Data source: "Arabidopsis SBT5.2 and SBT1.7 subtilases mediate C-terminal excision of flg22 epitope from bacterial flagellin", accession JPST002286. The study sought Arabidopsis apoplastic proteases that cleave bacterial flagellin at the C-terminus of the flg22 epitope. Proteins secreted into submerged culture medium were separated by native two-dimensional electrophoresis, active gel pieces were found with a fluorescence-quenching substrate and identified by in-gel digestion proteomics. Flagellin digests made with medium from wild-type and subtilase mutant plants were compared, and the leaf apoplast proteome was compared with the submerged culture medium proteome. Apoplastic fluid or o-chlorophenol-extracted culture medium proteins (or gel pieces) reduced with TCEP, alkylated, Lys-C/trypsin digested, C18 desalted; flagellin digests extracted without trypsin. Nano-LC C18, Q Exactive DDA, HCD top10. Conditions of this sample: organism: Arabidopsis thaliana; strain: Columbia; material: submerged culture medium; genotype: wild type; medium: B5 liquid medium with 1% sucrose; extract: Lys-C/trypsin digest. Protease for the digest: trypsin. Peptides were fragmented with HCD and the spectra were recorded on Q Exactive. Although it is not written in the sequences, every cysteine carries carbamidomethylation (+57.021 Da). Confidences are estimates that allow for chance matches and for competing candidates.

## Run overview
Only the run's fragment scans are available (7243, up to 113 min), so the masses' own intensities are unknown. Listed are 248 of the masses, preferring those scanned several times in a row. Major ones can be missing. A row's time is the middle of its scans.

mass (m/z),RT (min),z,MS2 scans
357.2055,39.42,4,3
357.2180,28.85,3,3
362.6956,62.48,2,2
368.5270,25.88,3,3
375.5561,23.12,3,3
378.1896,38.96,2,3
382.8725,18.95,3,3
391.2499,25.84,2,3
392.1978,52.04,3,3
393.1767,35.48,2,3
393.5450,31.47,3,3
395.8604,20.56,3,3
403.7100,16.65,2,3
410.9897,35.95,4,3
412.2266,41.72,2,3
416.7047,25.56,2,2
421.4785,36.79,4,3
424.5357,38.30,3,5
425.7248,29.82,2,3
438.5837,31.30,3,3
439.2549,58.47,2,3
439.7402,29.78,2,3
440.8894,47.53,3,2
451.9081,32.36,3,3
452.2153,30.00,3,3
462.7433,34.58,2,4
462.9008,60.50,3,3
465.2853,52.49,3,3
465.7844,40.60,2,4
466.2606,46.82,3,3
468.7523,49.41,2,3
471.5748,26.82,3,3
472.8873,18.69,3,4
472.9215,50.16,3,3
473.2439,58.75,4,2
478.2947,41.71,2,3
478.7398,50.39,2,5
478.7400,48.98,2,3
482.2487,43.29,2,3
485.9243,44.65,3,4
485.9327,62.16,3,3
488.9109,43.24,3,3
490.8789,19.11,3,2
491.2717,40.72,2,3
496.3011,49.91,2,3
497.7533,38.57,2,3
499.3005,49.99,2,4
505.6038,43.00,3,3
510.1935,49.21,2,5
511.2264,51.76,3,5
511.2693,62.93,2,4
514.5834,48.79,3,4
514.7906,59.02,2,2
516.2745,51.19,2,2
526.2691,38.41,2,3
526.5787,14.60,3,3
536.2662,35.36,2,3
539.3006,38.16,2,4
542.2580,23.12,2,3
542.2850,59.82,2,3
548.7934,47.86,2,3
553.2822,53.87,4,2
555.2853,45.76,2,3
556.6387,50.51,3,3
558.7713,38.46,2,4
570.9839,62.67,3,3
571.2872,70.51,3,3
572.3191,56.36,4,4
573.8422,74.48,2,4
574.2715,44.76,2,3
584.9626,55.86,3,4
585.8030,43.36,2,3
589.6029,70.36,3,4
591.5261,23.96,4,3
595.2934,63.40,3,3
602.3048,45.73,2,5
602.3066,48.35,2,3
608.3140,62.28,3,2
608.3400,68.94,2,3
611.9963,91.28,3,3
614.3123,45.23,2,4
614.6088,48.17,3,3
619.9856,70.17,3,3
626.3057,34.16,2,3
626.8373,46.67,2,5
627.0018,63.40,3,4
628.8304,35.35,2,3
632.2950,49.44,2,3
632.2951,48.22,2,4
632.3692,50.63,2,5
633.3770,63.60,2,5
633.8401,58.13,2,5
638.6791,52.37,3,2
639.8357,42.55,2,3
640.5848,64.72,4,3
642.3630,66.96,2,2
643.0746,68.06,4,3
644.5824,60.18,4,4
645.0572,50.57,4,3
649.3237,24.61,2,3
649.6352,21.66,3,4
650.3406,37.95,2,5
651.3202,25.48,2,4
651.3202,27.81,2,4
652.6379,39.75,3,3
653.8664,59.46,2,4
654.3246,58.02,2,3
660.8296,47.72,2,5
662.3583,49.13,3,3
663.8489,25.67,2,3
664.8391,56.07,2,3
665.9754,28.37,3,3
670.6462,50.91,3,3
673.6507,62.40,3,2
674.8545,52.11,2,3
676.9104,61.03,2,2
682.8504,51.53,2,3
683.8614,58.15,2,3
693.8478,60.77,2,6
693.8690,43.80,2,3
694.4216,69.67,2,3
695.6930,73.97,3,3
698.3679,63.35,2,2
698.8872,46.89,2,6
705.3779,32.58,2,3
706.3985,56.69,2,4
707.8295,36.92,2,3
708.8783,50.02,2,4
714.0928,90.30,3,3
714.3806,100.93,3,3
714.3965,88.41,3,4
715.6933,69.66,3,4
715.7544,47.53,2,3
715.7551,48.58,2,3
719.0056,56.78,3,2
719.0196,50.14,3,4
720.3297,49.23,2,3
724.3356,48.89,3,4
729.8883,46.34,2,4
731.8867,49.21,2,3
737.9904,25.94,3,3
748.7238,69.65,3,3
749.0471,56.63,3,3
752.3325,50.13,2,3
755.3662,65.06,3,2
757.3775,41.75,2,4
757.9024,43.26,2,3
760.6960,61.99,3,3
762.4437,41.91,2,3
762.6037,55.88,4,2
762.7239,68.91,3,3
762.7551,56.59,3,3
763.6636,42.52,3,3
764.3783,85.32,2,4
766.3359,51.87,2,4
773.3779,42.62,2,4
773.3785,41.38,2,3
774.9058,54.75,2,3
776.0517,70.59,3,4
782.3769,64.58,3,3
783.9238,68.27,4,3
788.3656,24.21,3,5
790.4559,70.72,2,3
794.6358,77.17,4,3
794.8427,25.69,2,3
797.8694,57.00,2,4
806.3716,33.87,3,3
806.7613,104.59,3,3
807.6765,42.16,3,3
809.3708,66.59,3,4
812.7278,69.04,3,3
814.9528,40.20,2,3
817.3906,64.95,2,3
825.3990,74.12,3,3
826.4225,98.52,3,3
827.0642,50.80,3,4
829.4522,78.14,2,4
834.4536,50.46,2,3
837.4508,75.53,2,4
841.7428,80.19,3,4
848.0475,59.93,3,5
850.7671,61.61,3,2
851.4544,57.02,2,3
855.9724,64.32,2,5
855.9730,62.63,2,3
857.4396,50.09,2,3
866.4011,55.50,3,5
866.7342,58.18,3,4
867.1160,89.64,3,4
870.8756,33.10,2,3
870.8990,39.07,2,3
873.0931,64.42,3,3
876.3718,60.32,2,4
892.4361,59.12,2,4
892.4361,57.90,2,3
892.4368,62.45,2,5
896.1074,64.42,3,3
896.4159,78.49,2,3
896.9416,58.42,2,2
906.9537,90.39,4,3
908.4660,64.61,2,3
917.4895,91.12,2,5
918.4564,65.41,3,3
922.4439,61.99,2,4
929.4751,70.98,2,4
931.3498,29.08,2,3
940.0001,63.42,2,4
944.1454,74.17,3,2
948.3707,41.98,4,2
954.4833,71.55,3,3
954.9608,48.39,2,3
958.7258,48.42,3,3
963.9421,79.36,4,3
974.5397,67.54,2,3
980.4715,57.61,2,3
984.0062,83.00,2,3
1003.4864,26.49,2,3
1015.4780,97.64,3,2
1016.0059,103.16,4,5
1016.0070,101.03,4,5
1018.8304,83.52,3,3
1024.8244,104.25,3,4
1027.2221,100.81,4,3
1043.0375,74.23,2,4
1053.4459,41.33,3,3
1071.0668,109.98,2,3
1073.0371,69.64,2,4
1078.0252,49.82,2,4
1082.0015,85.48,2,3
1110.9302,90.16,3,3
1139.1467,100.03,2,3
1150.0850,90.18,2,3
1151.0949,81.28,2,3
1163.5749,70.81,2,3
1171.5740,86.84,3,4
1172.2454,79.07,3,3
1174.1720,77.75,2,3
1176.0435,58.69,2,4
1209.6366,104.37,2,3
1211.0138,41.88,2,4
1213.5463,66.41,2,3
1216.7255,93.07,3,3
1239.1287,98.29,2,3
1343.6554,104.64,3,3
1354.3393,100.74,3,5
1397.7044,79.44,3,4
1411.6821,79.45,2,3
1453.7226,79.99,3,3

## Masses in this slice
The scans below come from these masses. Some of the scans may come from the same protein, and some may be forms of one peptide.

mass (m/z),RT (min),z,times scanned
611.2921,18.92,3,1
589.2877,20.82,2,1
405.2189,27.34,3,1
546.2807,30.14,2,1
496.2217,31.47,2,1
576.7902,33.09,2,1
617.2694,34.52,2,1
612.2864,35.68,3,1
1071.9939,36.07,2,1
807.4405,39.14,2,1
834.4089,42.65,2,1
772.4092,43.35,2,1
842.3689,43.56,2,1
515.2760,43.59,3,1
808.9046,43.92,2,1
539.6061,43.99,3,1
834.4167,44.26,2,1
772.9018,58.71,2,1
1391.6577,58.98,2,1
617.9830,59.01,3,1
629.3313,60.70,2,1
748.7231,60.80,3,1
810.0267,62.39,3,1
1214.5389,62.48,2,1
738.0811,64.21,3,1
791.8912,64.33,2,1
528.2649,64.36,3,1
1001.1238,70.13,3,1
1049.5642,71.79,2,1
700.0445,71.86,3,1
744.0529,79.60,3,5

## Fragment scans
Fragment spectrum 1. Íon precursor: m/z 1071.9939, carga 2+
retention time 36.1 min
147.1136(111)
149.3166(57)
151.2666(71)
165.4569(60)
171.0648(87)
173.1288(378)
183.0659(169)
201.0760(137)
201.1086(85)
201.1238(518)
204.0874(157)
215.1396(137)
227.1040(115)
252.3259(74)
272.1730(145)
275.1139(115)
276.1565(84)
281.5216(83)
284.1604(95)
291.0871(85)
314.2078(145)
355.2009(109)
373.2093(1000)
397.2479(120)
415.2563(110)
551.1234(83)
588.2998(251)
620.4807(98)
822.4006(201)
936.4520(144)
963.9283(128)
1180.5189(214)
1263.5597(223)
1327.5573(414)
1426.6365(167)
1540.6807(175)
Assignment: TVLTSTNVM[Oxidation]DENSFSQPEK
Assignment confidence: 99%
Peaks accounted for: 147.1136 [y1], 173.1288 [a2], 201.1238 [b2], 215.1396 [internal LT], 227.1040 [internal PE], 276.1565 [y2], 314.2078 [b3], 355.2009 [y3-H2O], 373.2093 [y3], 397.2479 [b4-H2O], 415.2563 [b4], 588.2998 [y5], 822.4006 [y7], 936.4520 [y8], 1180.5189 [y10], 1263.5597 [y11-CH4SO], 1327.5573 [y11], 1426.6365 [y12], 1540.6807 [y13]

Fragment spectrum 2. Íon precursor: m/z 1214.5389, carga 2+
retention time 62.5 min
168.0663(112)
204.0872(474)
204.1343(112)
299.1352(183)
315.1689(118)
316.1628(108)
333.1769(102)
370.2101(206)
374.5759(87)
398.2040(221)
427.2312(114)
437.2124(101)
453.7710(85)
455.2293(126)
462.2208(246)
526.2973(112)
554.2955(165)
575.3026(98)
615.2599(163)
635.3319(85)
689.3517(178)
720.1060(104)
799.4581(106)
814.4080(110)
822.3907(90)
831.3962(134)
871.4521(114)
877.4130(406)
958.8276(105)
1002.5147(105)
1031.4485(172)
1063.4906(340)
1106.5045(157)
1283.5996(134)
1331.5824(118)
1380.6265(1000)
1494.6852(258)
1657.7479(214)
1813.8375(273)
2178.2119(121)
Assignment: GCPSGGVGVYNPGYWGMNIEEGK
Assignment confidence: 99%
Peaks accounted for: 204.1343 [y2], 299.1352 [internal PSGG], 315.1689 [y3-H2O], 333.1769 [y3], 398.2040 [internal PSGGV], 455.2293 [internal PSGGVG], 462.2208 [y4], 575.3026 [y5], 615.2599 [b7], 689.3517 [y6], 877.4130 [y8], 1063.4906 [y9], 1380.6265 [y12], 1494.6852 [y13], 1657.7479 [y14], 1813.8375 [y16]

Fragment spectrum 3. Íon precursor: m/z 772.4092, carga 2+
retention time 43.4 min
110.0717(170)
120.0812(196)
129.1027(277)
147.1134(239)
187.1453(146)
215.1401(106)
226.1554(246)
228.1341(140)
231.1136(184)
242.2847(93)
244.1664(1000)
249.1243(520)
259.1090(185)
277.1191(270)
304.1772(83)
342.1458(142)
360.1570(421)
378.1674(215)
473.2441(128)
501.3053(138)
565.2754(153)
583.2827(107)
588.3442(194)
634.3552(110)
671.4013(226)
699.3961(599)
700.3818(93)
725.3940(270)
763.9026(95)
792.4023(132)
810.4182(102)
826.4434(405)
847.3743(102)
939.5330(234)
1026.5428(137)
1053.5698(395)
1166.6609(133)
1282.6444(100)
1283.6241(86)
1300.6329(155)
Assignment: EFTLNLTHSGSLPK
Assignment confidence: 99%
Peaks accounted for: 110.0717 [H immonium], 120.0812 [F immonium], 129.1027 [y1-H2O], 147.1134 [y1], 187.1453 [internal TL-CO], 215.1401 [internal TL], 226.1554 [y2-H2O], 228.1341 [internal LN], 244.1664 [y2], 249.1243 [a2], 259.1090 [b2-H2O], 277.1191 [b2], 360.1570 [b3-H2O], 378.1674 [b3], 473.2441 [b4-H2O], 501.3053 [y5], 588.3442 [y6], 634.3552 [y12^2+], 725.3940 [y7], 763.9026 [p-NH3^2+], 826.4434 [y8], 939.5330 [y9], 1053.5698 [y10], 1166.6609 [y11], 1282.6444 [b12-H2O], 1283.6241 [b12-NH3]

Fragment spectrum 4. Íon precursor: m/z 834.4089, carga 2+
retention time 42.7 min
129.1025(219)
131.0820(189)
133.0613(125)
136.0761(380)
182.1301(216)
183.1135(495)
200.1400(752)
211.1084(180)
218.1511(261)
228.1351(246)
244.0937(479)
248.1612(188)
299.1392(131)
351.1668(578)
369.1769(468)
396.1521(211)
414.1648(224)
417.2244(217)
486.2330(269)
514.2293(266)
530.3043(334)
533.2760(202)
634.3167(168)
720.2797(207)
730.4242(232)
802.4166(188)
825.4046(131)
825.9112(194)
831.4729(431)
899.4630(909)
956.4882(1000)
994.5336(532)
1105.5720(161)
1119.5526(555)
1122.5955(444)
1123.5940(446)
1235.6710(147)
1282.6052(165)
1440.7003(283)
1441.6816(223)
Assignment: QVGTYYGPPATWEAK
Assignment confidence: 99%
Peaks accounted for: 129.1025 [y1-H2O], 136.0761 [Y immonium], 200.1400 [a2], 211.1084 [b2-NH3], 218.1511 [y2], 228.1351 [b2], 369.1769 [b4-NH3], 533.2760 [y4], 634.3167 [y5], 802.4166 [y7], 825.4046 [p-H2O^2+], 825.9112 [p-H2O^2+ 13C], 899.4630 [y8], 956.4882 [y9], 1119.5526 [y10], 1282.6052 [y11], 1440.7003 [y13]
Probable second peptide in the scan: DQSTLQYTTVINQR/2 at m/z 833.92, with 244.0937 [b2], 417.2244 [y3], 530.3043 [y4], 730.4242 [y6], 831.4729 [y7], 994.5336 [y8], 1122.5955 [y9]

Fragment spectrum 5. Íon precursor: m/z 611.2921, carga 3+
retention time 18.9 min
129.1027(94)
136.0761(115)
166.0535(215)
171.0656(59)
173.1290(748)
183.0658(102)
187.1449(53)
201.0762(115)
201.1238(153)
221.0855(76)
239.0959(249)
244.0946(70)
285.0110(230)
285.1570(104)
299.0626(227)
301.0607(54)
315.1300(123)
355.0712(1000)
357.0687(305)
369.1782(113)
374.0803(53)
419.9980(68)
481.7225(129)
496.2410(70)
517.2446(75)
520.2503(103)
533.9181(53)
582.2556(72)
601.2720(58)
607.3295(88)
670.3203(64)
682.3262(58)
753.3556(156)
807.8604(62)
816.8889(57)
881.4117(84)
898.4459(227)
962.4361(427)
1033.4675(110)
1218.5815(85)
Assignment: TVQDAVNAAPEDNGM[Oxidation]RK
Assignment confidence: 60%
Peaks accounted for: 129.1027 [y1-H2O], 173.1290 [a2], 201.1238 [b2], 285.1570 [internal AVN], 315.1300 [internal QDA], 369.1782 [internal AAPE], 481.7225 [y8^2+], 517.2446 [y9^2+], 601.2720 [y11-NH3^2+], 807.8604 [y15-NH3^2+], 962.4361 [y8], 1033.4675 [y9]

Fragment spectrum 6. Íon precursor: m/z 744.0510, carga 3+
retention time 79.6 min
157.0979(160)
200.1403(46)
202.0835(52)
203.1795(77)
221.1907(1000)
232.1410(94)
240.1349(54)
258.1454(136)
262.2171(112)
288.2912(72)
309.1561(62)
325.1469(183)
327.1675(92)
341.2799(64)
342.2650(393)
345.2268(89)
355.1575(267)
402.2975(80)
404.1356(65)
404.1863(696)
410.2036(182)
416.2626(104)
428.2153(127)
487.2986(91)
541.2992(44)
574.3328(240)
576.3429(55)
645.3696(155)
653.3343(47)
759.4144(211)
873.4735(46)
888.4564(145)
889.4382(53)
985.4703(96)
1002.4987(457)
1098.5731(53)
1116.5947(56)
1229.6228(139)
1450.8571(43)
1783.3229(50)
Assignment: unassigned

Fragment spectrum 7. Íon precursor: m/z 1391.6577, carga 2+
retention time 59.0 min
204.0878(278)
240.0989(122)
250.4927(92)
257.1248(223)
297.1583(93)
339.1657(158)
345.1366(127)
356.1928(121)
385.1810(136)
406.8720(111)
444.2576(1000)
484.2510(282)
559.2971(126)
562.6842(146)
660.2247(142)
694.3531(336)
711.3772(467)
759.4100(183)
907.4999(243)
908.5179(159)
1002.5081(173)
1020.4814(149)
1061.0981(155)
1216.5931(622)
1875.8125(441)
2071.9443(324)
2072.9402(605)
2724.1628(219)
Assignment: GAQQVNLPVPEGCTDPVAENFDPTAR
Assignment confidence: 90%
Peaks accounted for: 240.0989 [b3-NH3], 257.1248 [b3], 356.1928 [internal QQV], 385.1810 [b4], 444.2576 [y4], 484.2510 [b5], 660.2247 [internal PEGCTD], 694.3531 [b7-NH3], 711.3772 [b7], 907.4999 [b9], 1020.4814 [y9], 1216.5931 [y11], 1875.8125 [y17], 2071.9443 [y19], 2072.9402 [y19 13C]

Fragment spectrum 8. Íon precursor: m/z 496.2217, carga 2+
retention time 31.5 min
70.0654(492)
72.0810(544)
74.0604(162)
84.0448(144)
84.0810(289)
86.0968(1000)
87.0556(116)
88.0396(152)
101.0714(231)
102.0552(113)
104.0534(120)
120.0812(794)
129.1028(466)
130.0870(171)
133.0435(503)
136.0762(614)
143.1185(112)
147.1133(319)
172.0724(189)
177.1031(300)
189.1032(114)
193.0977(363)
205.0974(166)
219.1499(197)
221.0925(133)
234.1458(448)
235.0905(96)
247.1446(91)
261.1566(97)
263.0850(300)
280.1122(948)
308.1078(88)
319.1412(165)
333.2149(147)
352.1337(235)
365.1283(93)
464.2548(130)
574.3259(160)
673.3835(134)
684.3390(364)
Assignment: CFGYMVSK
Assignment confidence: 98%
Peaks accounted for: 72.0810 [V immonium], 84.0810 [K-NH3 immonium], 104.0534 [M immonium], 120.0812 [F immonium], 129.1028 [y1-H2O], 130.0870 [y1-NH3], 133.0435 [a1], 136.0762 [Y immonium], 147.1133 [y1], 177.1031 [internal FG-CO], 193.0977 [internal GY-CO], 205.0974 [internal FG], 221.0925 [internal GY], 234.1458 [y2], 280.1122 [a2], 308.1078 [b2], 333.2149 [y3], 352.1337 [internal GYM], 365.1283 [b3], 464.2548 [y4], 684.3390 [y6]

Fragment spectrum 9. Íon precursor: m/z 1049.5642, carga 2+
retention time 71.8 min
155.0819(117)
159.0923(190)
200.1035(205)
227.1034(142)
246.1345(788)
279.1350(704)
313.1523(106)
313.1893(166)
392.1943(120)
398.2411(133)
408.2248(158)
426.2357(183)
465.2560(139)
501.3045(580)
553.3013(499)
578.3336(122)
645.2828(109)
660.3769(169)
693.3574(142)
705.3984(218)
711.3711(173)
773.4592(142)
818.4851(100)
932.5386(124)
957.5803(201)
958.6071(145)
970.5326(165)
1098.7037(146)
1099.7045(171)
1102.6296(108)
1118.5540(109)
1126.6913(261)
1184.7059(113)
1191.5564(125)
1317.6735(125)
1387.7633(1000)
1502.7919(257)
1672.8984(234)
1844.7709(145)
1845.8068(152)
Assignment: TGPGLGLDPSTGLNLGFPSGLK
Assignment confidence: 90%
Peaks accounted for: 155.0819 [internal GP], 313.1523 [b4], 398.2411 [a5], 408.2248 [b5-H2O], 426.2357 [b5], 501.3045 [y5], 553.3013 [internal PGLGLD], 578.3336 [b7-H2O], 693.3574 [b8-H2O], 705.3984 [y7], 711.3711 [b8], 818.4851 [y8], 970.5326 [y20^2+], 1102.6296 [y11], 1387.7633 [y14], 1502.7919 [y15], 1672.8984 [y17]

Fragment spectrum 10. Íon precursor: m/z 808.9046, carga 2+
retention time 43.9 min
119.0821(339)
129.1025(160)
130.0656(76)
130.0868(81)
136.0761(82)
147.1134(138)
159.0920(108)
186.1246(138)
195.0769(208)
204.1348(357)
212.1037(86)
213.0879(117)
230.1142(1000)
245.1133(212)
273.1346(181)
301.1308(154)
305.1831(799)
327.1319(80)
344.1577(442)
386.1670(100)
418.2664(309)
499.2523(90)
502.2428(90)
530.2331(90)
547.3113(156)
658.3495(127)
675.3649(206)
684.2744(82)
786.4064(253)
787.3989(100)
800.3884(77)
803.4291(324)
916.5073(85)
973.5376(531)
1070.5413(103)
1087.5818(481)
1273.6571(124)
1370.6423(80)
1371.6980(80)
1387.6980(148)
Assignment: TQNWNGIQQEITGK
Assignment confidence: 99%
Peaks accounted for: 129.1025 [y1-H2O], 130.0868 [y1-NH3], 147.1134 [y1], 159.0920 [W immonium], 186.1246 [y2-H2O], 204.1348 [y2], 212.1037 [b2-H2O], 213.0879 [b2-NH3], 230.1142 [b2], 273.1346 [internal NW-CO], 301.1308 [internal NW], 305.1831 [y3], 327.1319 [b3-NH3], 344.1577 [b3], 386.1670 [internal QQE], 418.2664 [y4], 499.2523 [internal IQQE], 502.2428 [a4], 530.2331 [b4], 547.3113 [y5], 658.3495 [y6-NH3], 675.3649 [y6], 684.2744 [b6-NH3], 786.4064 [y7-NH3], 800.3884 [p-NH3^2+], 803.4291 [y7], 916.5073 [y8], 973.5376 [y9], 1070.5413 [y10-NH3], 1087.5818 [y10], 1273.6571 [y11], 1387.6980 [y12]

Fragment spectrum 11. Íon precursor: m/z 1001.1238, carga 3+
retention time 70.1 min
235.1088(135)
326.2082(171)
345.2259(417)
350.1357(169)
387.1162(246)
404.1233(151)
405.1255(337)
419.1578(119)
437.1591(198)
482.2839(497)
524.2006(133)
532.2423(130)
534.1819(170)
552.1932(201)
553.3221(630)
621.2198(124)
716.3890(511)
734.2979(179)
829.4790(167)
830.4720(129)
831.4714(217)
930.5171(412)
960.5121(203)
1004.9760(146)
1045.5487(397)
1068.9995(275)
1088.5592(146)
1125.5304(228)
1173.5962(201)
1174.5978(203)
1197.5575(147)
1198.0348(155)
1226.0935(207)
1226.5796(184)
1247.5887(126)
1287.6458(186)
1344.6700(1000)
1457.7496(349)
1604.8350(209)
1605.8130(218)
Assignment: SDSDFSLIENCEFLGNQDTLYAHGLR
Assignment confidence: 99%
Peaks accounted for: 235.1088 [internal FS], 345.2259 [y3], 350.1357 [internal SDF], 387.1162 [b4-H2O], 404.1233 [internal ENC], 405.1255 [b4], 482.2839 [y4], 524.2006 [a5], 534.1819 [b5-H2O], 552.1932 [b5], 553.3221 [y5], 621.2198 [b6-H2O], 716.3890 [y6], 734.2979 [b7-H2O], 829.4790 [y7], 930.5171 [y8], 1045.5487 [y9], 1068.9995 [y18^2+], 1125.5304 [y19^2+], 1173.5962 [y10], 1174.5978 [y10 13C], 1287.6458 [y11], 1344.6700 [y12], 1457.7496 [y13], 1604.8350 [y14]

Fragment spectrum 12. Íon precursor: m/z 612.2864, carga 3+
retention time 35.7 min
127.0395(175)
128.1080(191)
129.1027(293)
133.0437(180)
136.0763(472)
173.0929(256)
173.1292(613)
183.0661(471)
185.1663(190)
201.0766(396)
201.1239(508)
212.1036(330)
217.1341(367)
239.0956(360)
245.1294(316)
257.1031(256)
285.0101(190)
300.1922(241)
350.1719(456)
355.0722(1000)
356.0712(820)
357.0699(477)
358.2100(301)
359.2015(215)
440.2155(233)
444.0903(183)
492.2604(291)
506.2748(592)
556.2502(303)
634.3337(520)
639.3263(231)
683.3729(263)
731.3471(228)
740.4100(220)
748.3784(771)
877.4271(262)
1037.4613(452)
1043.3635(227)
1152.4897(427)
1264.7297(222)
Assignment: VTTGPNLDCENQRPFS
Assignment confidence: 99%
Peaks accounted for: 133.0437 [C(cam) immonium], 173.1292 [a2], 201.1239 [b2], 245.1294 [y4-NH3^2+], 350.1719 [y3], 359.2015 [b4], 440.2155 [internal PNLD], 506.2748 [y4], 634.3337 [y5], 683.3729 [b7], 731.3471 [y6-NH3], 748.3784 [y6], 877.4271 [y7], 1037.4613 [y8], 1152.4897 [y9]

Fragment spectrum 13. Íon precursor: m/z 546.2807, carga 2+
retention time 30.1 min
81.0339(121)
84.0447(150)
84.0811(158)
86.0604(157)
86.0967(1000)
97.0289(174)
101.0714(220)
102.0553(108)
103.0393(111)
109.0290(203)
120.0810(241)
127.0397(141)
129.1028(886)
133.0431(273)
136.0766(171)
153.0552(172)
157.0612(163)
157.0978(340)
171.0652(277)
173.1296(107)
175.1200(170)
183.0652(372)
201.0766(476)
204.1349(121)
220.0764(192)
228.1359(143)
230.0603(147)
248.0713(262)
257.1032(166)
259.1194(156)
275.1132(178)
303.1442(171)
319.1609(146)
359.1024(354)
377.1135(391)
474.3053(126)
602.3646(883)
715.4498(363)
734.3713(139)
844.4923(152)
Assignment: CSEIGASVLR
Assignment confidence: 99%
Peaks accounted for: 84.0447 [E-H2O immonium], 86.0967 [L/I immonium], 102.0553 [E immonium], 133.0431 [a1], 175.1200 [y1], 220.0764 [a2], 230.0603 [b2-H2O], 248.0713 [b2], 359.1024 [b3-H2O], 377.1135 [b3], 474.3053 [y4], 602.3646 [y6], 715.4498 [y7], 844.4923 [y8]

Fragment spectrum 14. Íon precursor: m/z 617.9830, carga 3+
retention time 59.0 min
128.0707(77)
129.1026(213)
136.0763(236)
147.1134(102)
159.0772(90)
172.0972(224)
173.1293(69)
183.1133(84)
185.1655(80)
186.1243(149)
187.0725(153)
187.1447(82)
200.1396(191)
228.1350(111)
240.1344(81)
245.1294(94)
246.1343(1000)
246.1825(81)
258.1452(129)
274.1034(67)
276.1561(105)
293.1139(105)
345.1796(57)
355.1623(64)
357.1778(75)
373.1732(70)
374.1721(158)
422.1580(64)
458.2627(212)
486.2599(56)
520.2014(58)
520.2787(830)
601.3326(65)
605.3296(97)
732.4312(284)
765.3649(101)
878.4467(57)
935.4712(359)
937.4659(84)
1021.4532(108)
Assignment: ISEGVYEENVIVPFEK
Assignment confidence: 90%
Peaks accounted for: 129.1026 [y1-H2O], 136.0763 [Y immonium], 147.1134 [y1], 173.1293 [a2], 183.1133 [b2-H2O], 258.1452 [y2-H2O], 274.1034 [internal SEG], 276.1561 [y2], 373.1732 [internal SEGV], 374.1721 [internal PFE], 422.1580 [internal YEE], 458.2627 [a5], 486.2599 [b5], 520.2787 [y4], 601.3326 [y5-H2O], 732.4312 [y6], 1021.4532 [b9]

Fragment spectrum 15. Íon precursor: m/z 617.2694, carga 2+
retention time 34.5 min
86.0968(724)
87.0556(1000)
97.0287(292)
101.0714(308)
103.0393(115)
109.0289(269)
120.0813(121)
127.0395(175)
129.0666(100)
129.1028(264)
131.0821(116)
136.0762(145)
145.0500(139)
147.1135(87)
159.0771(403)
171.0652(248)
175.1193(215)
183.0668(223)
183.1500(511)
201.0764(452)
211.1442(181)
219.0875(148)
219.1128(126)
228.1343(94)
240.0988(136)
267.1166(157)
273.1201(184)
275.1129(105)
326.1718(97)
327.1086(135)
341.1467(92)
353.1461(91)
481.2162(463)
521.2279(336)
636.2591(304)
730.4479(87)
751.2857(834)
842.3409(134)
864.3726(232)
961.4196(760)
Assignment: TGNPIDDCWR
Assignment confidence: 99%
Peaks accounted for: 86.0968 [L/I immonium], 87.0556 [N immonium], 131.0821 [a2], 159.0771 [b2], 175.1193 [y1], 183.1500 [internal PI-CO], 211.1442 [internal PI], 273.1201 [b3], 326.1718 [internal PID], 353.1461 [b4-NH3], 481.2162 [y7^2+], 521.2279 [y3], 636.2591 [y4], 751.2857 [y5], 864.3726 [y6], 961.4196 [y7]

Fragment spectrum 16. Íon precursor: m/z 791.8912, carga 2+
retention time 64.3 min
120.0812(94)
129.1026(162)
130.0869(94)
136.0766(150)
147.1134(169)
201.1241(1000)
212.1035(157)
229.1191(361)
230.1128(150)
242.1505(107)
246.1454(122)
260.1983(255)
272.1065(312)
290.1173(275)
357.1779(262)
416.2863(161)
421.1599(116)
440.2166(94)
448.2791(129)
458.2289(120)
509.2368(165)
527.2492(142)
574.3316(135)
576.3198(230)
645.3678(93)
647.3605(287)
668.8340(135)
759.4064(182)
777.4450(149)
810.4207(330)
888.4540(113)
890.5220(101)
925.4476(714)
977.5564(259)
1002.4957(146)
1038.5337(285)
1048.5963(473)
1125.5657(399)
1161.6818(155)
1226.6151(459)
Assignment: DLQTSIDYACGVLK
Assignment confidence: 99%
Peaks accounted for: 129.1026 [y1-H2O], 130.0869 [y1-NH3], 136.0766 [Y immonium], 147.1134 [y1], 201.1241 [a2], 212.1035 [internal QT-H2O], 229.1191 [b2], 230.1128 [internal QT], 242.1505 [internal LQ], 260.1983 [y2], 357.1779 [b3], 416.2863 [y4], 440.2166 [b4-H2O], 458.2289 [b4], 527.2492 [b5-H2O], 576.3198 [y5], 647.3605 [y6], 668.8340 [y12-H2O^2+], 810.4207 [y7], 925.4476 [y8], 1038.5337 [y9], 1125.5657 [y10], 1226.6151 [y11]

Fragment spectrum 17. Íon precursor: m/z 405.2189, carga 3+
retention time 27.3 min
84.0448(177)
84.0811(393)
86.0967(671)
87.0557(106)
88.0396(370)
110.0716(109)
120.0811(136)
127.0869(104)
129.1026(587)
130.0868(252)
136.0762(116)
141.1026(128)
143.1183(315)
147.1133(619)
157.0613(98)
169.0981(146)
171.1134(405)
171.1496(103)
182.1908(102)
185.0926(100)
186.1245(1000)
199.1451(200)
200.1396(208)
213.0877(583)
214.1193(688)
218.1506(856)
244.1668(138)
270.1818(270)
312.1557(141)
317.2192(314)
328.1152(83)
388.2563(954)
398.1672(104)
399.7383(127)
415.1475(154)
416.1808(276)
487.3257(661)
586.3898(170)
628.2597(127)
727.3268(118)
Assignment: NVSDPDVVAVAK
Assignment confidence: 99%
Peaks accounted for: 84.0811 [K-NH3 immonium], 87.0557 [a1], 88.0396 [D immonium], 129.1026 [y1-H2O], 130.0868 [y1-NH3], 143.1183 [internal VA-CO], 147.1133 [y1], 171.1134 [internal VA], 171.1496 [internal VV-CO], 185.0926 [internal DP-CO], 186.1245 [a2], 199.1451 [internal VV], 200.1396 [y2-H2O], 213.0877 [internal DP], 214.1193 [b2], 218.1506 [y2], 244.1668 [y5^2+], 270.1818 [internal VVA], 312.1557 [internal PDV], 317.2192 [y3], 328.1152 [internal DPD], 388.2563 [y4], 398.1672 [b4-H2O], 399.7383 [y8^2+], 415.1475 [internal SDPD], 416.1808 [b4], 487.3257 [y5], 586.3898 [y6], 628.2597 [b6], 727.3268 [b7]

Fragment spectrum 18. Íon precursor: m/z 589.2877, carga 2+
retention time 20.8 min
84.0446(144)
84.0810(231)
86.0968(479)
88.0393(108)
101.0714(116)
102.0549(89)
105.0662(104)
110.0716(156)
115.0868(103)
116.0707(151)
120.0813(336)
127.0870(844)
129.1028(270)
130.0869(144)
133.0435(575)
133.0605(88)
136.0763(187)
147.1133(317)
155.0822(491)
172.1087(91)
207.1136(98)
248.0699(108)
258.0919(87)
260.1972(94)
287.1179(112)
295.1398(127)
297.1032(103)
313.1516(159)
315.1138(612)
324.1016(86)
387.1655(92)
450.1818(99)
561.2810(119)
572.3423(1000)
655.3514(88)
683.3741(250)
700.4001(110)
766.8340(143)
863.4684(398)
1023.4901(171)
Assignment: GPCYQPNTIK
Assignment confidence: 99%
Peaks accounted for: 84.0446 [Q-NH3 immonium], 84.0810 [K-NH3 immonium], 86.0968 [L/I immonium], 101.0714 [Q immonium], 127.0870 [a2], 129.1028 [y1-H2O], 130.0869 [y1-NH3], 133.0435 [C(cam) immonium], 136.0763 [Y immonium], 147.1133 [y1], 155.0822 [b2], 258.0919 [internal PC], 260.1972 [y2], 287.1179 [a3], 295.1398 [internal PNT-H2O], 297.1032 [b3-H2O], 313.1516 [internal PNT], 315.1138 [b3], 324.1016 [internal CY], 572.3423 [y5], 683.3741 [y6-NH3], 700.4001 [y6], 863.4684 [y7], 1023.4901 [y8]

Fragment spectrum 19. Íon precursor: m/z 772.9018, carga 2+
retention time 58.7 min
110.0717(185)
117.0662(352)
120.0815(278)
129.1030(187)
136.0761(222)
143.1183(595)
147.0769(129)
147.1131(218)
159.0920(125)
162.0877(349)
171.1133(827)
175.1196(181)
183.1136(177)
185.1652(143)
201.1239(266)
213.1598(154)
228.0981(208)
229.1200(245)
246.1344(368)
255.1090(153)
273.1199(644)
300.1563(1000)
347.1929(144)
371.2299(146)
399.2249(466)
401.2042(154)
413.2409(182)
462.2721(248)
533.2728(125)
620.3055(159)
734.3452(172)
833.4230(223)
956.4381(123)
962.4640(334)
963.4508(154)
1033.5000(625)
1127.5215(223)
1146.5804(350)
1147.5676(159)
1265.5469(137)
Assignment: AVEVIAEVNSWAEK
Assignment confidence: 99%
Peaks accounted for: 129.1030 [y1-H2O], 143.1183 [a2], 147.1131 [y1], 159.0920 [W immonium], 171.1133 [b2], 185.1652 [internal VI-CO], 201.1239 [internal VE-CO], 213.1598 [internal VI], 229.1200 [internal VE], 300.1563 [b3], 347.1929 [y3], 371.2299 [a4], 399.2249 [b4], 413.2409 [internal EVIA], 533.2728 [y4], 620.3055 [y5], 734.3452 [y6], 833.4230 [y7], 962.4640 [y8], 1033.5000 [y9], 1146.5804 [y10]

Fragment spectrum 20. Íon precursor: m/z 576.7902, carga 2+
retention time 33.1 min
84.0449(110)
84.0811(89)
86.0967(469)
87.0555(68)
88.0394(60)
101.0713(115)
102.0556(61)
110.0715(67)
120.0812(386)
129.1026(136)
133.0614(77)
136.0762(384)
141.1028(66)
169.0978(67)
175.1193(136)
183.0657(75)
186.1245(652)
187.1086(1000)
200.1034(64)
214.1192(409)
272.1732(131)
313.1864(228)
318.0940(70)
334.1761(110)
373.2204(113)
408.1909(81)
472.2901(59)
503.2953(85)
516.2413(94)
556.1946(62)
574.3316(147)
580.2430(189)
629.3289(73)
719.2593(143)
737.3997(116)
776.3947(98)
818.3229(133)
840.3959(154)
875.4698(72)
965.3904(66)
Assignment: NVVFIGDGM[Oxidation]GK
Assignment confidence: 90%
Peaks accounted for: 84.0811 [K-NH3 immonium], 86.0967 [L/I immonium], 87.0555 [a1], 88.0394 [D immonium], 120.0812 [F immonium], 129.1026 [y1-H2O], 186.1245 [a2], 187.1086 [y2-NH3], 214.1192 [b2], 313.1864 [b3], 408.1909 [y4], 516.2413 [y6-CH4SO], 580.2430 [y6], 629.3289 [y7-CH4SO], 776.3947 [y8-CH4SO], 840.3959 [y8], 875.4698 [y9-CH4SO]

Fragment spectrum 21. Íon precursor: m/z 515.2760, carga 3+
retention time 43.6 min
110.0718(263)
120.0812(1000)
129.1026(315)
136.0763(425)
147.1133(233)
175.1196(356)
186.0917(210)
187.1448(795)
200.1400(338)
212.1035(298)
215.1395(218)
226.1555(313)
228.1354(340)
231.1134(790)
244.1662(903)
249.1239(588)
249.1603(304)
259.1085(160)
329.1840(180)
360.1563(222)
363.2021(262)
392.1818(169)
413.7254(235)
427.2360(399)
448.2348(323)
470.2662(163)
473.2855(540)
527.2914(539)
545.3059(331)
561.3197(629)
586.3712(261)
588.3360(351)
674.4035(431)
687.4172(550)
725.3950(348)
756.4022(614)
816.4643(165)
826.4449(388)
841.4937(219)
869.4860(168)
The same neutral mass as scan 3, at another charge and at about the same time. Shared peaks include scan 3's y1, y2, y6, y7 and y8.
Assignment: EFTLNLTHSGSLPK
Assignment confidence: 99%
Peaks accounted for: 110.0718 [H immonium], 120.0812 [F immonium], 129.1026 [y1-H2O], 147.1133 [y1], 226.1555 [y2-H2O], 244.1662 [y2], 249.1239 [a2], 259.1085 [b2-H2O], 329.1840 [internal TLN], 360.1563 [b3-H2O], 363.2021 [y7^2+], 413.7254 [y8^2+], 470.2662 [y9^2+], 527.2914 [y10^2+], 588.3360 [y6], 725.3950 [y7], 826.4449 [y8]
Probable second peptide in the scan: LYDPNQETLNALR/3 at m/z 516.27, with 175.1196 [y1], 392.1818 [b3], 473.2855 [y4], 586.3712 [y5], 687.4172 [y6], 816.4643 [y7]

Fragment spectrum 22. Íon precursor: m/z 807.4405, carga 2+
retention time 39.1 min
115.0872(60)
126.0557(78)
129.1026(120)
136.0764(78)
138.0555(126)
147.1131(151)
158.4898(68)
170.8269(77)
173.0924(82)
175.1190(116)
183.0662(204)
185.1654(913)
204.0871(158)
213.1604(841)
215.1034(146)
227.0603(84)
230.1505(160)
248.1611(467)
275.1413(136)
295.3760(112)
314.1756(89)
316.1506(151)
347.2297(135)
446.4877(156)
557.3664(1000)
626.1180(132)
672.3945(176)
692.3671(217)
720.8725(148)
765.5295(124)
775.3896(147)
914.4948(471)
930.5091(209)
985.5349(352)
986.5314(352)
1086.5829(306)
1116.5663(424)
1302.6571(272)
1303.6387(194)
Assignment: LVVDTTANQDPLVTK
Assignment confidence: 99%
Peaks accounted for: 129.1026 [y1-H2O], 147.1131 [y1], 173.0924 [internal TA], 185.1654 [a2], 213.1604 [b2], 215.1034 [internal VD], 230.1505 [y2-H2O], 248.1611 [y2], 316.1506 [internal VDT], 347.2297 [y3], 557.3664 [y5], 672.3945 [y6], 692.3671 [y13-H2O^2+], 914.4948 [y8], 985.5349 [y9], 986.5314 [y9 13C], 1086.5829 [y10], 1302.6571 [y12]

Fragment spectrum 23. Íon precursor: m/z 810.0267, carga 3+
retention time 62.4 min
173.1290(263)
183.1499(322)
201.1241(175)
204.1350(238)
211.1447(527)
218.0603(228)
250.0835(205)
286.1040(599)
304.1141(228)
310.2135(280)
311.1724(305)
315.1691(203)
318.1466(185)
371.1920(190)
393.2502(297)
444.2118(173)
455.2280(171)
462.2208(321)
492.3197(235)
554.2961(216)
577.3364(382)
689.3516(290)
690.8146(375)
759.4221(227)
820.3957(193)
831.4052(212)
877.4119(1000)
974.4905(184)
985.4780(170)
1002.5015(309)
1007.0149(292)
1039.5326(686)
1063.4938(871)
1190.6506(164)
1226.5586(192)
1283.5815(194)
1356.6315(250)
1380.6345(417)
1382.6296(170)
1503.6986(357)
Same neutral mass as scan 2, in a different charge state and at about the same time. Shared peaks include scan 2's y2, y4, y6, y8, y9 and y12.
Assignment: GCPSGGVGVYNPGYWGMNIEEGK
Assignment confidence: 99%
Peaks accounted for: 204.1350 [y2], 218.0603 [b2], 315.1691 [y3-H2O], 318.1466 [internal PGY], 444.2118 [y4-H2O], 455.2280 [internal PSGGVG], 462.2208 [y4], 689.3516 [y6], 690.8146 [y12^2+], 820.3957 [y7], 877.4119 [y8], 1063.4938 [y9], 1226.5586 [y10], 1283.5815 [y11], 1380.6345 [y12]
Probable second peptide in the scan: ESSIPLVTVFDSDPNNHPYVAK/3 at m/z 810.40, with 304.1141 [b3], 577.3364 [y5], 1039.5326 [y9], 1356.6315 [y12], 1503.6986 [y13]

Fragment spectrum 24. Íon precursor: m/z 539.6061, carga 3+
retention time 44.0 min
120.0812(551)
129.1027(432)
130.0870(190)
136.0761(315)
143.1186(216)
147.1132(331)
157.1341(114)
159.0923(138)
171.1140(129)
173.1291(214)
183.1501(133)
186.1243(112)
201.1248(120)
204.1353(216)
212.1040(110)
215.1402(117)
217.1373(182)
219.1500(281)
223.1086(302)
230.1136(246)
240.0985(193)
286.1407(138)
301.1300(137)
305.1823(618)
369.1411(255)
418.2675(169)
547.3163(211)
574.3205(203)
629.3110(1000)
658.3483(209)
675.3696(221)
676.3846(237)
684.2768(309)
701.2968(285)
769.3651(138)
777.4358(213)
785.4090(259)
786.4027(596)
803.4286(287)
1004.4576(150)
The same neutral mass as scan 10, in a different charge state and at about the same time. Recurring here: that scan's b2, y1, y2, y3, y4, y5, y6 and y7.
Assignment: TQNWNGIQQEITGK
Assignment confidence: 99%
Peaks accounted for: 129.1027 [y1-H2O], 130.0870 [y1-NH3], 143.1186 [internal GI-CO], 147.1132 [y1], 159.0923 [W immonium], 171.1140 [internal GI], 186.1243 [y2-H2O], 201.1248 [y4-NH3^2+], 204.1353 [y2], 212.1040 [b2-H2O], 215.1402 [internal IT], 230.1136 [b2], 301.1300 [internal NW], 305.1823 [y3], 418.2675 [y4], 547.3163 [y5], 658.3483 [y6-NH3], 675.3696 [y6], 684.2768 [b6-NH3], 701.2968 [b6], 785.4090 [y7-H2O], 786.4027 [y7-NH3], 803.4286 [y7]

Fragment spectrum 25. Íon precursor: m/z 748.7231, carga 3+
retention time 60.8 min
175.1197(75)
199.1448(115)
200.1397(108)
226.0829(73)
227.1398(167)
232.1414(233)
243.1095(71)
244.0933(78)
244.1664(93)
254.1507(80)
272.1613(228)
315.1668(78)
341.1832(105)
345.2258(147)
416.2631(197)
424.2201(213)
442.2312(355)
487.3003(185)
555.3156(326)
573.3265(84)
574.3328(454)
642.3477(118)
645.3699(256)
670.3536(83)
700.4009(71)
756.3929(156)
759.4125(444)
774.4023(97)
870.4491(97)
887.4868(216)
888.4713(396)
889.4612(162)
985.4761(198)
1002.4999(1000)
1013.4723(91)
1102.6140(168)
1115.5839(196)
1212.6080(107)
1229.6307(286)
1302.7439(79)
Assignment: no confident match

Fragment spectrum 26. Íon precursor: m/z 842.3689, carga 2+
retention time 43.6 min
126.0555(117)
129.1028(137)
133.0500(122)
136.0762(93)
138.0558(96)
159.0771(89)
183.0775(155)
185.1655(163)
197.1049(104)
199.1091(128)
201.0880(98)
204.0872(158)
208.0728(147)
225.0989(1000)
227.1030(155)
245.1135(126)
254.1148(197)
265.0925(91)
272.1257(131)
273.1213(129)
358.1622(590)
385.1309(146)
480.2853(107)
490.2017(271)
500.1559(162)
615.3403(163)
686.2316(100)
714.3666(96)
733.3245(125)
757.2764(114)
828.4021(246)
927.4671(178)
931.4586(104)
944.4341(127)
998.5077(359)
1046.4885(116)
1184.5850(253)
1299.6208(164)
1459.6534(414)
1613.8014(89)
Assignment: SHCDWAVNTYFQR
Assignment confidence: 99%
Peaks accounted for: 136.0762 [Y immonium], 197.1049 [a2], 225.0989 [b2], 385.1309 [b3], 500.1559 [b4], 686.2316 [b5], 714.3666 [y5], 757.2764 [b6], 828.4021 [y6], 927.4671 [y7], 998.5077 [y8], 1184.5850 [y9], 1299.6208 [y10], 1459.6534 [y11]

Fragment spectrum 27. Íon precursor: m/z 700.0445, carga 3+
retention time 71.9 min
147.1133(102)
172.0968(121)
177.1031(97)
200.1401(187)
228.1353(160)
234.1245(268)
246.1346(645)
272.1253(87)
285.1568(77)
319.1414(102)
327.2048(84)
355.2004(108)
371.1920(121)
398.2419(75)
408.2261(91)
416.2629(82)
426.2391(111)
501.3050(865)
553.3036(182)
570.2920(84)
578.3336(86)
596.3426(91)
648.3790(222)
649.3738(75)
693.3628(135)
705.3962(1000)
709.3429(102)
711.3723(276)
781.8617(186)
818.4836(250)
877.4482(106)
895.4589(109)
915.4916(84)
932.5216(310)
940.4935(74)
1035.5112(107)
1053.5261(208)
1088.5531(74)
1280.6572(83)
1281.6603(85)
The same neutral mass as scan 9, in a different charge state and at about the same time. The peaks in common include scan 9's b5, b8, y5, y7 and y8.
Assignment: TGPGLGLDPSTGLNLGFPSGLK
Assignment confidence: 99%
Peaks accounted for: 147.1133 [y1], 228.1353 [a3], 285.1568 [internal GLN], 355.2004 [internal PSGL], 398.2419 [a5], 408.2261 [b5-H2O], 426.2391 [b5], 501.3050 [y5], 553.3036 [internal PGLGLD], 570.2920 [internal PSTGLN], 578.3336 [b7-H2O], 596.3426 [b7], 648.3790 [y6], 693.3628 [b8-H2O], 705.3962 [y7], 711.3723 [b8], 818.4836 [y8], 877.4482 [b10-H2O], 895.4589 [b10], 915.4916 [y9-NH3], 932.5216 [y9], 1035.5112 [b12-H2O], 1053.5261 [b12], 1280.6572 [b14], 1281.6603 [b14 13C]

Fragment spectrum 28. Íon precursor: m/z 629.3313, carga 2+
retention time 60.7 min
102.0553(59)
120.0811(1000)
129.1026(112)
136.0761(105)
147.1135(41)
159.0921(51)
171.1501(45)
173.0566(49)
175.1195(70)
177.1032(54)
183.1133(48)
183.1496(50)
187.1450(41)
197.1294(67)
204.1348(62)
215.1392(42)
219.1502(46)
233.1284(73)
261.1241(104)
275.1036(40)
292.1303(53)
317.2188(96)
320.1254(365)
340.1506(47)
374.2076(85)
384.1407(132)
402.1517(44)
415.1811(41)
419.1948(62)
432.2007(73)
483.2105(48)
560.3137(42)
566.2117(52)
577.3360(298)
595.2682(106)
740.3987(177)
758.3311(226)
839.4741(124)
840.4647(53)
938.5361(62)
Assignment: DGFVVYPYLGK
Assignment confidence: 99%
Peaks accounted for: 120.0811 [F immonium], 129.1026 [y1-H2O], 136.0761 [Y immonium], 147.1135 [y1], 173.0566 [b2], 204.1348 [y2], 233.1284 [internal YP-CO], 261.1241 [internal YP], 292.1303 [a3], 317.2188 [y3], 320.1254 [b3], 374.2076 [internal PYL], 419.1948 [b4], 560.3137 [y5-NH3], 577.3360 [y5], 740.3987 [y6], 839.4741 [y7], 938.5361 [y8]

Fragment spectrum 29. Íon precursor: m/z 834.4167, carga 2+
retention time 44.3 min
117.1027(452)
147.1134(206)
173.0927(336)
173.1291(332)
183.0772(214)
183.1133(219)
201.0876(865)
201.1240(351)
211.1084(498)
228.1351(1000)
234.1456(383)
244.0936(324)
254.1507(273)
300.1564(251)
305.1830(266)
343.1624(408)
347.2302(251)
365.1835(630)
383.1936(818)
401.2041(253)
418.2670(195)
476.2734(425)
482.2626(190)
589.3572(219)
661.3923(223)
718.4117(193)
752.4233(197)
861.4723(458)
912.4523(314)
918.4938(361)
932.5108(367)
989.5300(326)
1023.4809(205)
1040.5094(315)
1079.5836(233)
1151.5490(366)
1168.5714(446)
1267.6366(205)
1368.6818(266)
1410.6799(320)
Assignment: EAVTVQQCYIELSK
Assignment confidence: 99%
Peaks accounted for: 147.1134 [y1], 173.0927 [a2], 173.1291 [internal VT-CO], 183.0772 [b2-H2O], 183.1133 [internal VT-H2O], 201.0876 [b2], 201.1240 [internal VT], 228.1351 [internal VQ], 234.1456 [y2], 300.1564 [b3], 347.2302 [y3], 383.1936 [b4-H2O], 401.2041 [b4], 476.2734 [y4], 482.2626 [b5-H2O], 589.3572 [y5], 752.4233 [y6], 912.4523 [y7], 1023.4809 [y8-NH3], 1040.5094 [y8], 1151.5490 [y9-NH3], 1168.5714 [y9], 1267.6366 [y10], 1368.6818 [y11]

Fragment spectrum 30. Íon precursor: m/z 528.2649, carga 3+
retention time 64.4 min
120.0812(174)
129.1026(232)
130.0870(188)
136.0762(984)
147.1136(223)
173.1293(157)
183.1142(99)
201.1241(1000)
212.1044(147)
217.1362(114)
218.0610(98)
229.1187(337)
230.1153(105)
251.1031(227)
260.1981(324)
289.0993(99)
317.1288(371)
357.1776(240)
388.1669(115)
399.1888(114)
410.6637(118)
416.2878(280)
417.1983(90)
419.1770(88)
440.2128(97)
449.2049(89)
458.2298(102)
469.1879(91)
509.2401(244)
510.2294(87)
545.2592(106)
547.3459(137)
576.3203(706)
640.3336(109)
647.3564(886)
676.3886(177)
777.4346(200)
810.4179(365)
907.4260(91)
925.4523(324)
The same neutral mass as scan 16, at another charge and at about the same time. Recurring here: that scan's b4, y1, y2, y4, y5, y6, y7 and y8.
Assignment: DLQTSIDYACGVLK
Assignment confidence: 99%
Peaks accounted for: 129.1026 [y1-H2O], 130.0870 [y1-NH3], 136.0762 [Y immonium], 147.1136 [y1], 201.1241 [a2], 212.1044 [internal QT-H2O], 218.0610 [internal CG], 229.1187 [b2], 230.1153 [internal QT], 260.1981 [y2], 289.0993 [internal ACG], 317.1288 [internal CGV], 357.1776 [b3], 388.1669 [internal ACGV], 416.2878 [y4], 417.1983 [internal TSID], 440.2128 [b4-H2O], 458.2298 [b4], 545.2592 [b5], 576.3203 [y5], 640.3336 [b6-H2O], 647.3564 [y6], 810.4179 [y7], 907.4260 [y8-H2O], 925.4523 [y8]

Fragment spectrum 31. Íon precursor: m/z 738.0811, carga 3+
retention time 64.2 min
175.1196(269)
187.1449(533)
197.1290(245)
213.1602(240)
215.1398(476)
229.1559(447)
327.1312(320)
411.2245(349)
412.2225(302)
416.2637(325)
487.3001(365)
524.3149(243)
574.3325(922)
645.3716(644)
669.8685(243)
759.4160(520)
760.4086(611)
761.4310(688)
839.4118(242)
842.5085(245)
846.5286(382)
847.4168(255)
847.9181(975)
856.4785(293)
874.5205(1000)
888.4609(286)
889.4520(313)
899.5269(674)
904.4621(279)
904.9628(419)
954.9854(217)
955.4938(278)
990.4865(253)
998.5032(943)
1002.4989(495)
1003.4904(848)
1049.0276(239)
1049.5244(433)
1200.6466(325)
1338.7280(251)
Assignment: RYNITLLPGDGIGPEVISVAK
Assignment confidence: 90%
Peaks accounted for: 669.8685 [y14^2+], 761.4310 [b6], 842.5085 [y8], 846.5286 [a7], 874.5205 [b7], 899.5269 [y9], 1200.6466 [b11], 1338.7280 [y14]

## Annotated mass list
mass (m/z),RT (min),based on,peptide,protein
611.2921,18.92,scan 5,TVQDAVNAAPEDNGM[Oxidation]RK (uncertain),"PME51, if the peptide is right"
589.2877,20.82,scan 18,GPCYQPNTIK,X8 domain-containing protein (A0A384LLR5)
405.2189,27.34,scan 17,NVSDPDVVAVAK,CYS4
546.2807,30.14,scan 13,CSEIGASVLR,GGT3
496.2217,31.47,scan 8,CFGYMVSK,RGP2 (or a close relative)
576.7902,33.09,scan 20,NVVFIGDGM[Oxidation]GK,PME51 (or a close relative)
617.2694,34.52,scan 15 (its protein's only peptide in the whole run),TGNPIDDCWR,At1g67750 (or a close relative) (rests on one peptide)
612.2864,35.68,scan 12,VTTGPNLDCENQRPFS,Glycoside hydrolase family 19 catalytic domain-containing protein (A0A654FL20)
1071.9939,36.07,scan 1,TVLTSTNVM[Oxidation]DENSFSQPEK,ASD1
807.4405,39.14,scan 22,LVVDTTANQDPLVTK,MSD1
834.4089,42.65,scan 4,QVGTYYGPPATWEAK,DUF3455 domain-containing protein (Q87UW7)
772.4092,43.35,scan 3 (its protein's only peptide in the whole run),EFTLNLTHSGSLPK,azu (rests on one peptide)
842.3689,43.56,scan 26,SHCDWAVNTYFQR,X8 domain-containing protein (A0A384LLR5)
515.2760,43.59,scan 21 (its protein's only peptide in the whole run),EFTLNLTHSGSLPK,azu (rests on one peptide)
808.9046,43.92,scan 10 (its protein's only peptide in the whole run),TQNWNGIQQEITGK,XYN1 (rests on one peptide)
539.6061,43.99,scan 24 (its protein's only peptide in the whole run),TQNWNGIQQEITGK,XYN1 (rests on one peptide)
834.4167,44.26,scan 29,EAVTVQQCYIELSK,RGP2
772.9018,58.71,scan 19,AVEVIAEVNSWAEK,At1g47710
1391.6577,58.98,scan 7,GAQQVNLPVPEGCTDPVAENFDPTAR,RCA
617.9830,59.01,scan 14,ISEGVYEENVIVPFEK,PME51
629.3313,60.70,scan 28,DGFVVYPYLGK,GGT3
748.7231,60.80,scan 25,unknown,-
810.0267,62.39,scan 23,GCPSGGVGVYNPGYWGMNIEEGK,ASD1
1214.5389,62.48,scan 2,GCPSGGVGVYNPGYWGMNIEEGK,ASD1
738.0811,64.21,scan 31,RYNITLLPGDGIGPEVISVAK,IMDH3
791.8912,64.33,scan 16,DLQTSIDYACGVLK,X8 domain-containing protein (A0A384LLR5)
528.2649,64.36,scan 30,DLQTSIDYACGVLK,X8 domain-containing protein (A0A384LLR5)
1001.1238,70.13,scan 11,SDSDFSLIENCEFLGNQDTLYAHGLR,PME51
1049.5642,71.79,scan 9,TGPGLGLDPSTGLNLGFPSGLK,PME51
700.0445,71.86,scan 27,TGPGLGLDPSTGLNLGFPSGLK,PME51
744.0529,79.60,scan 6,unknown,-

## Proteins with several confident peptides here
- Scans 1, 2 and 23: 2 peptides of Alpha-L-arabinofuranosidase 1 (ASD1, Q9SG80, Arabidopsis thaliana). These scans cover residues 135-157 and 608-626 of its 678 residues.
- Scans 8 and 29: 2 peptides of UDP-arabinopyranose mutase 2 (RGP2, Q9LFW1, Arabidopsis thaliana). These scans cover residues 95-102 and 308-321 of its 360 residues. 1 of the peptides could also come from a close relative.
- Scans 9, 11, 14, 20 and 27: 4 peptides of Probable pectinesterase/pectinesterase inhibitor 51 (PME51, Q9LXD9, Arabidopsis thaliana). These scans cover residues 217-238, 274-289, 291-301 and 353-378 of its 551 residues. 1 of the peptides could also come from a close relative. Scan 5 may belong here too.
- Scans 13 and 28: 2 peptides of Glutathione hydrolase 3 (GGT3, Q9M0G0, Arabidopsis thaliana). These scans cover residues 90-99 and 207-217 of its 637 residues.
- Scans 16, 18, 26 and 30: 3 peptides of X8 domain-containing protein (At2g03505, A0A384LLR5, Arabidopsis thaliana). These scans cover residues 32-45 and 54-76 of its 168 residues.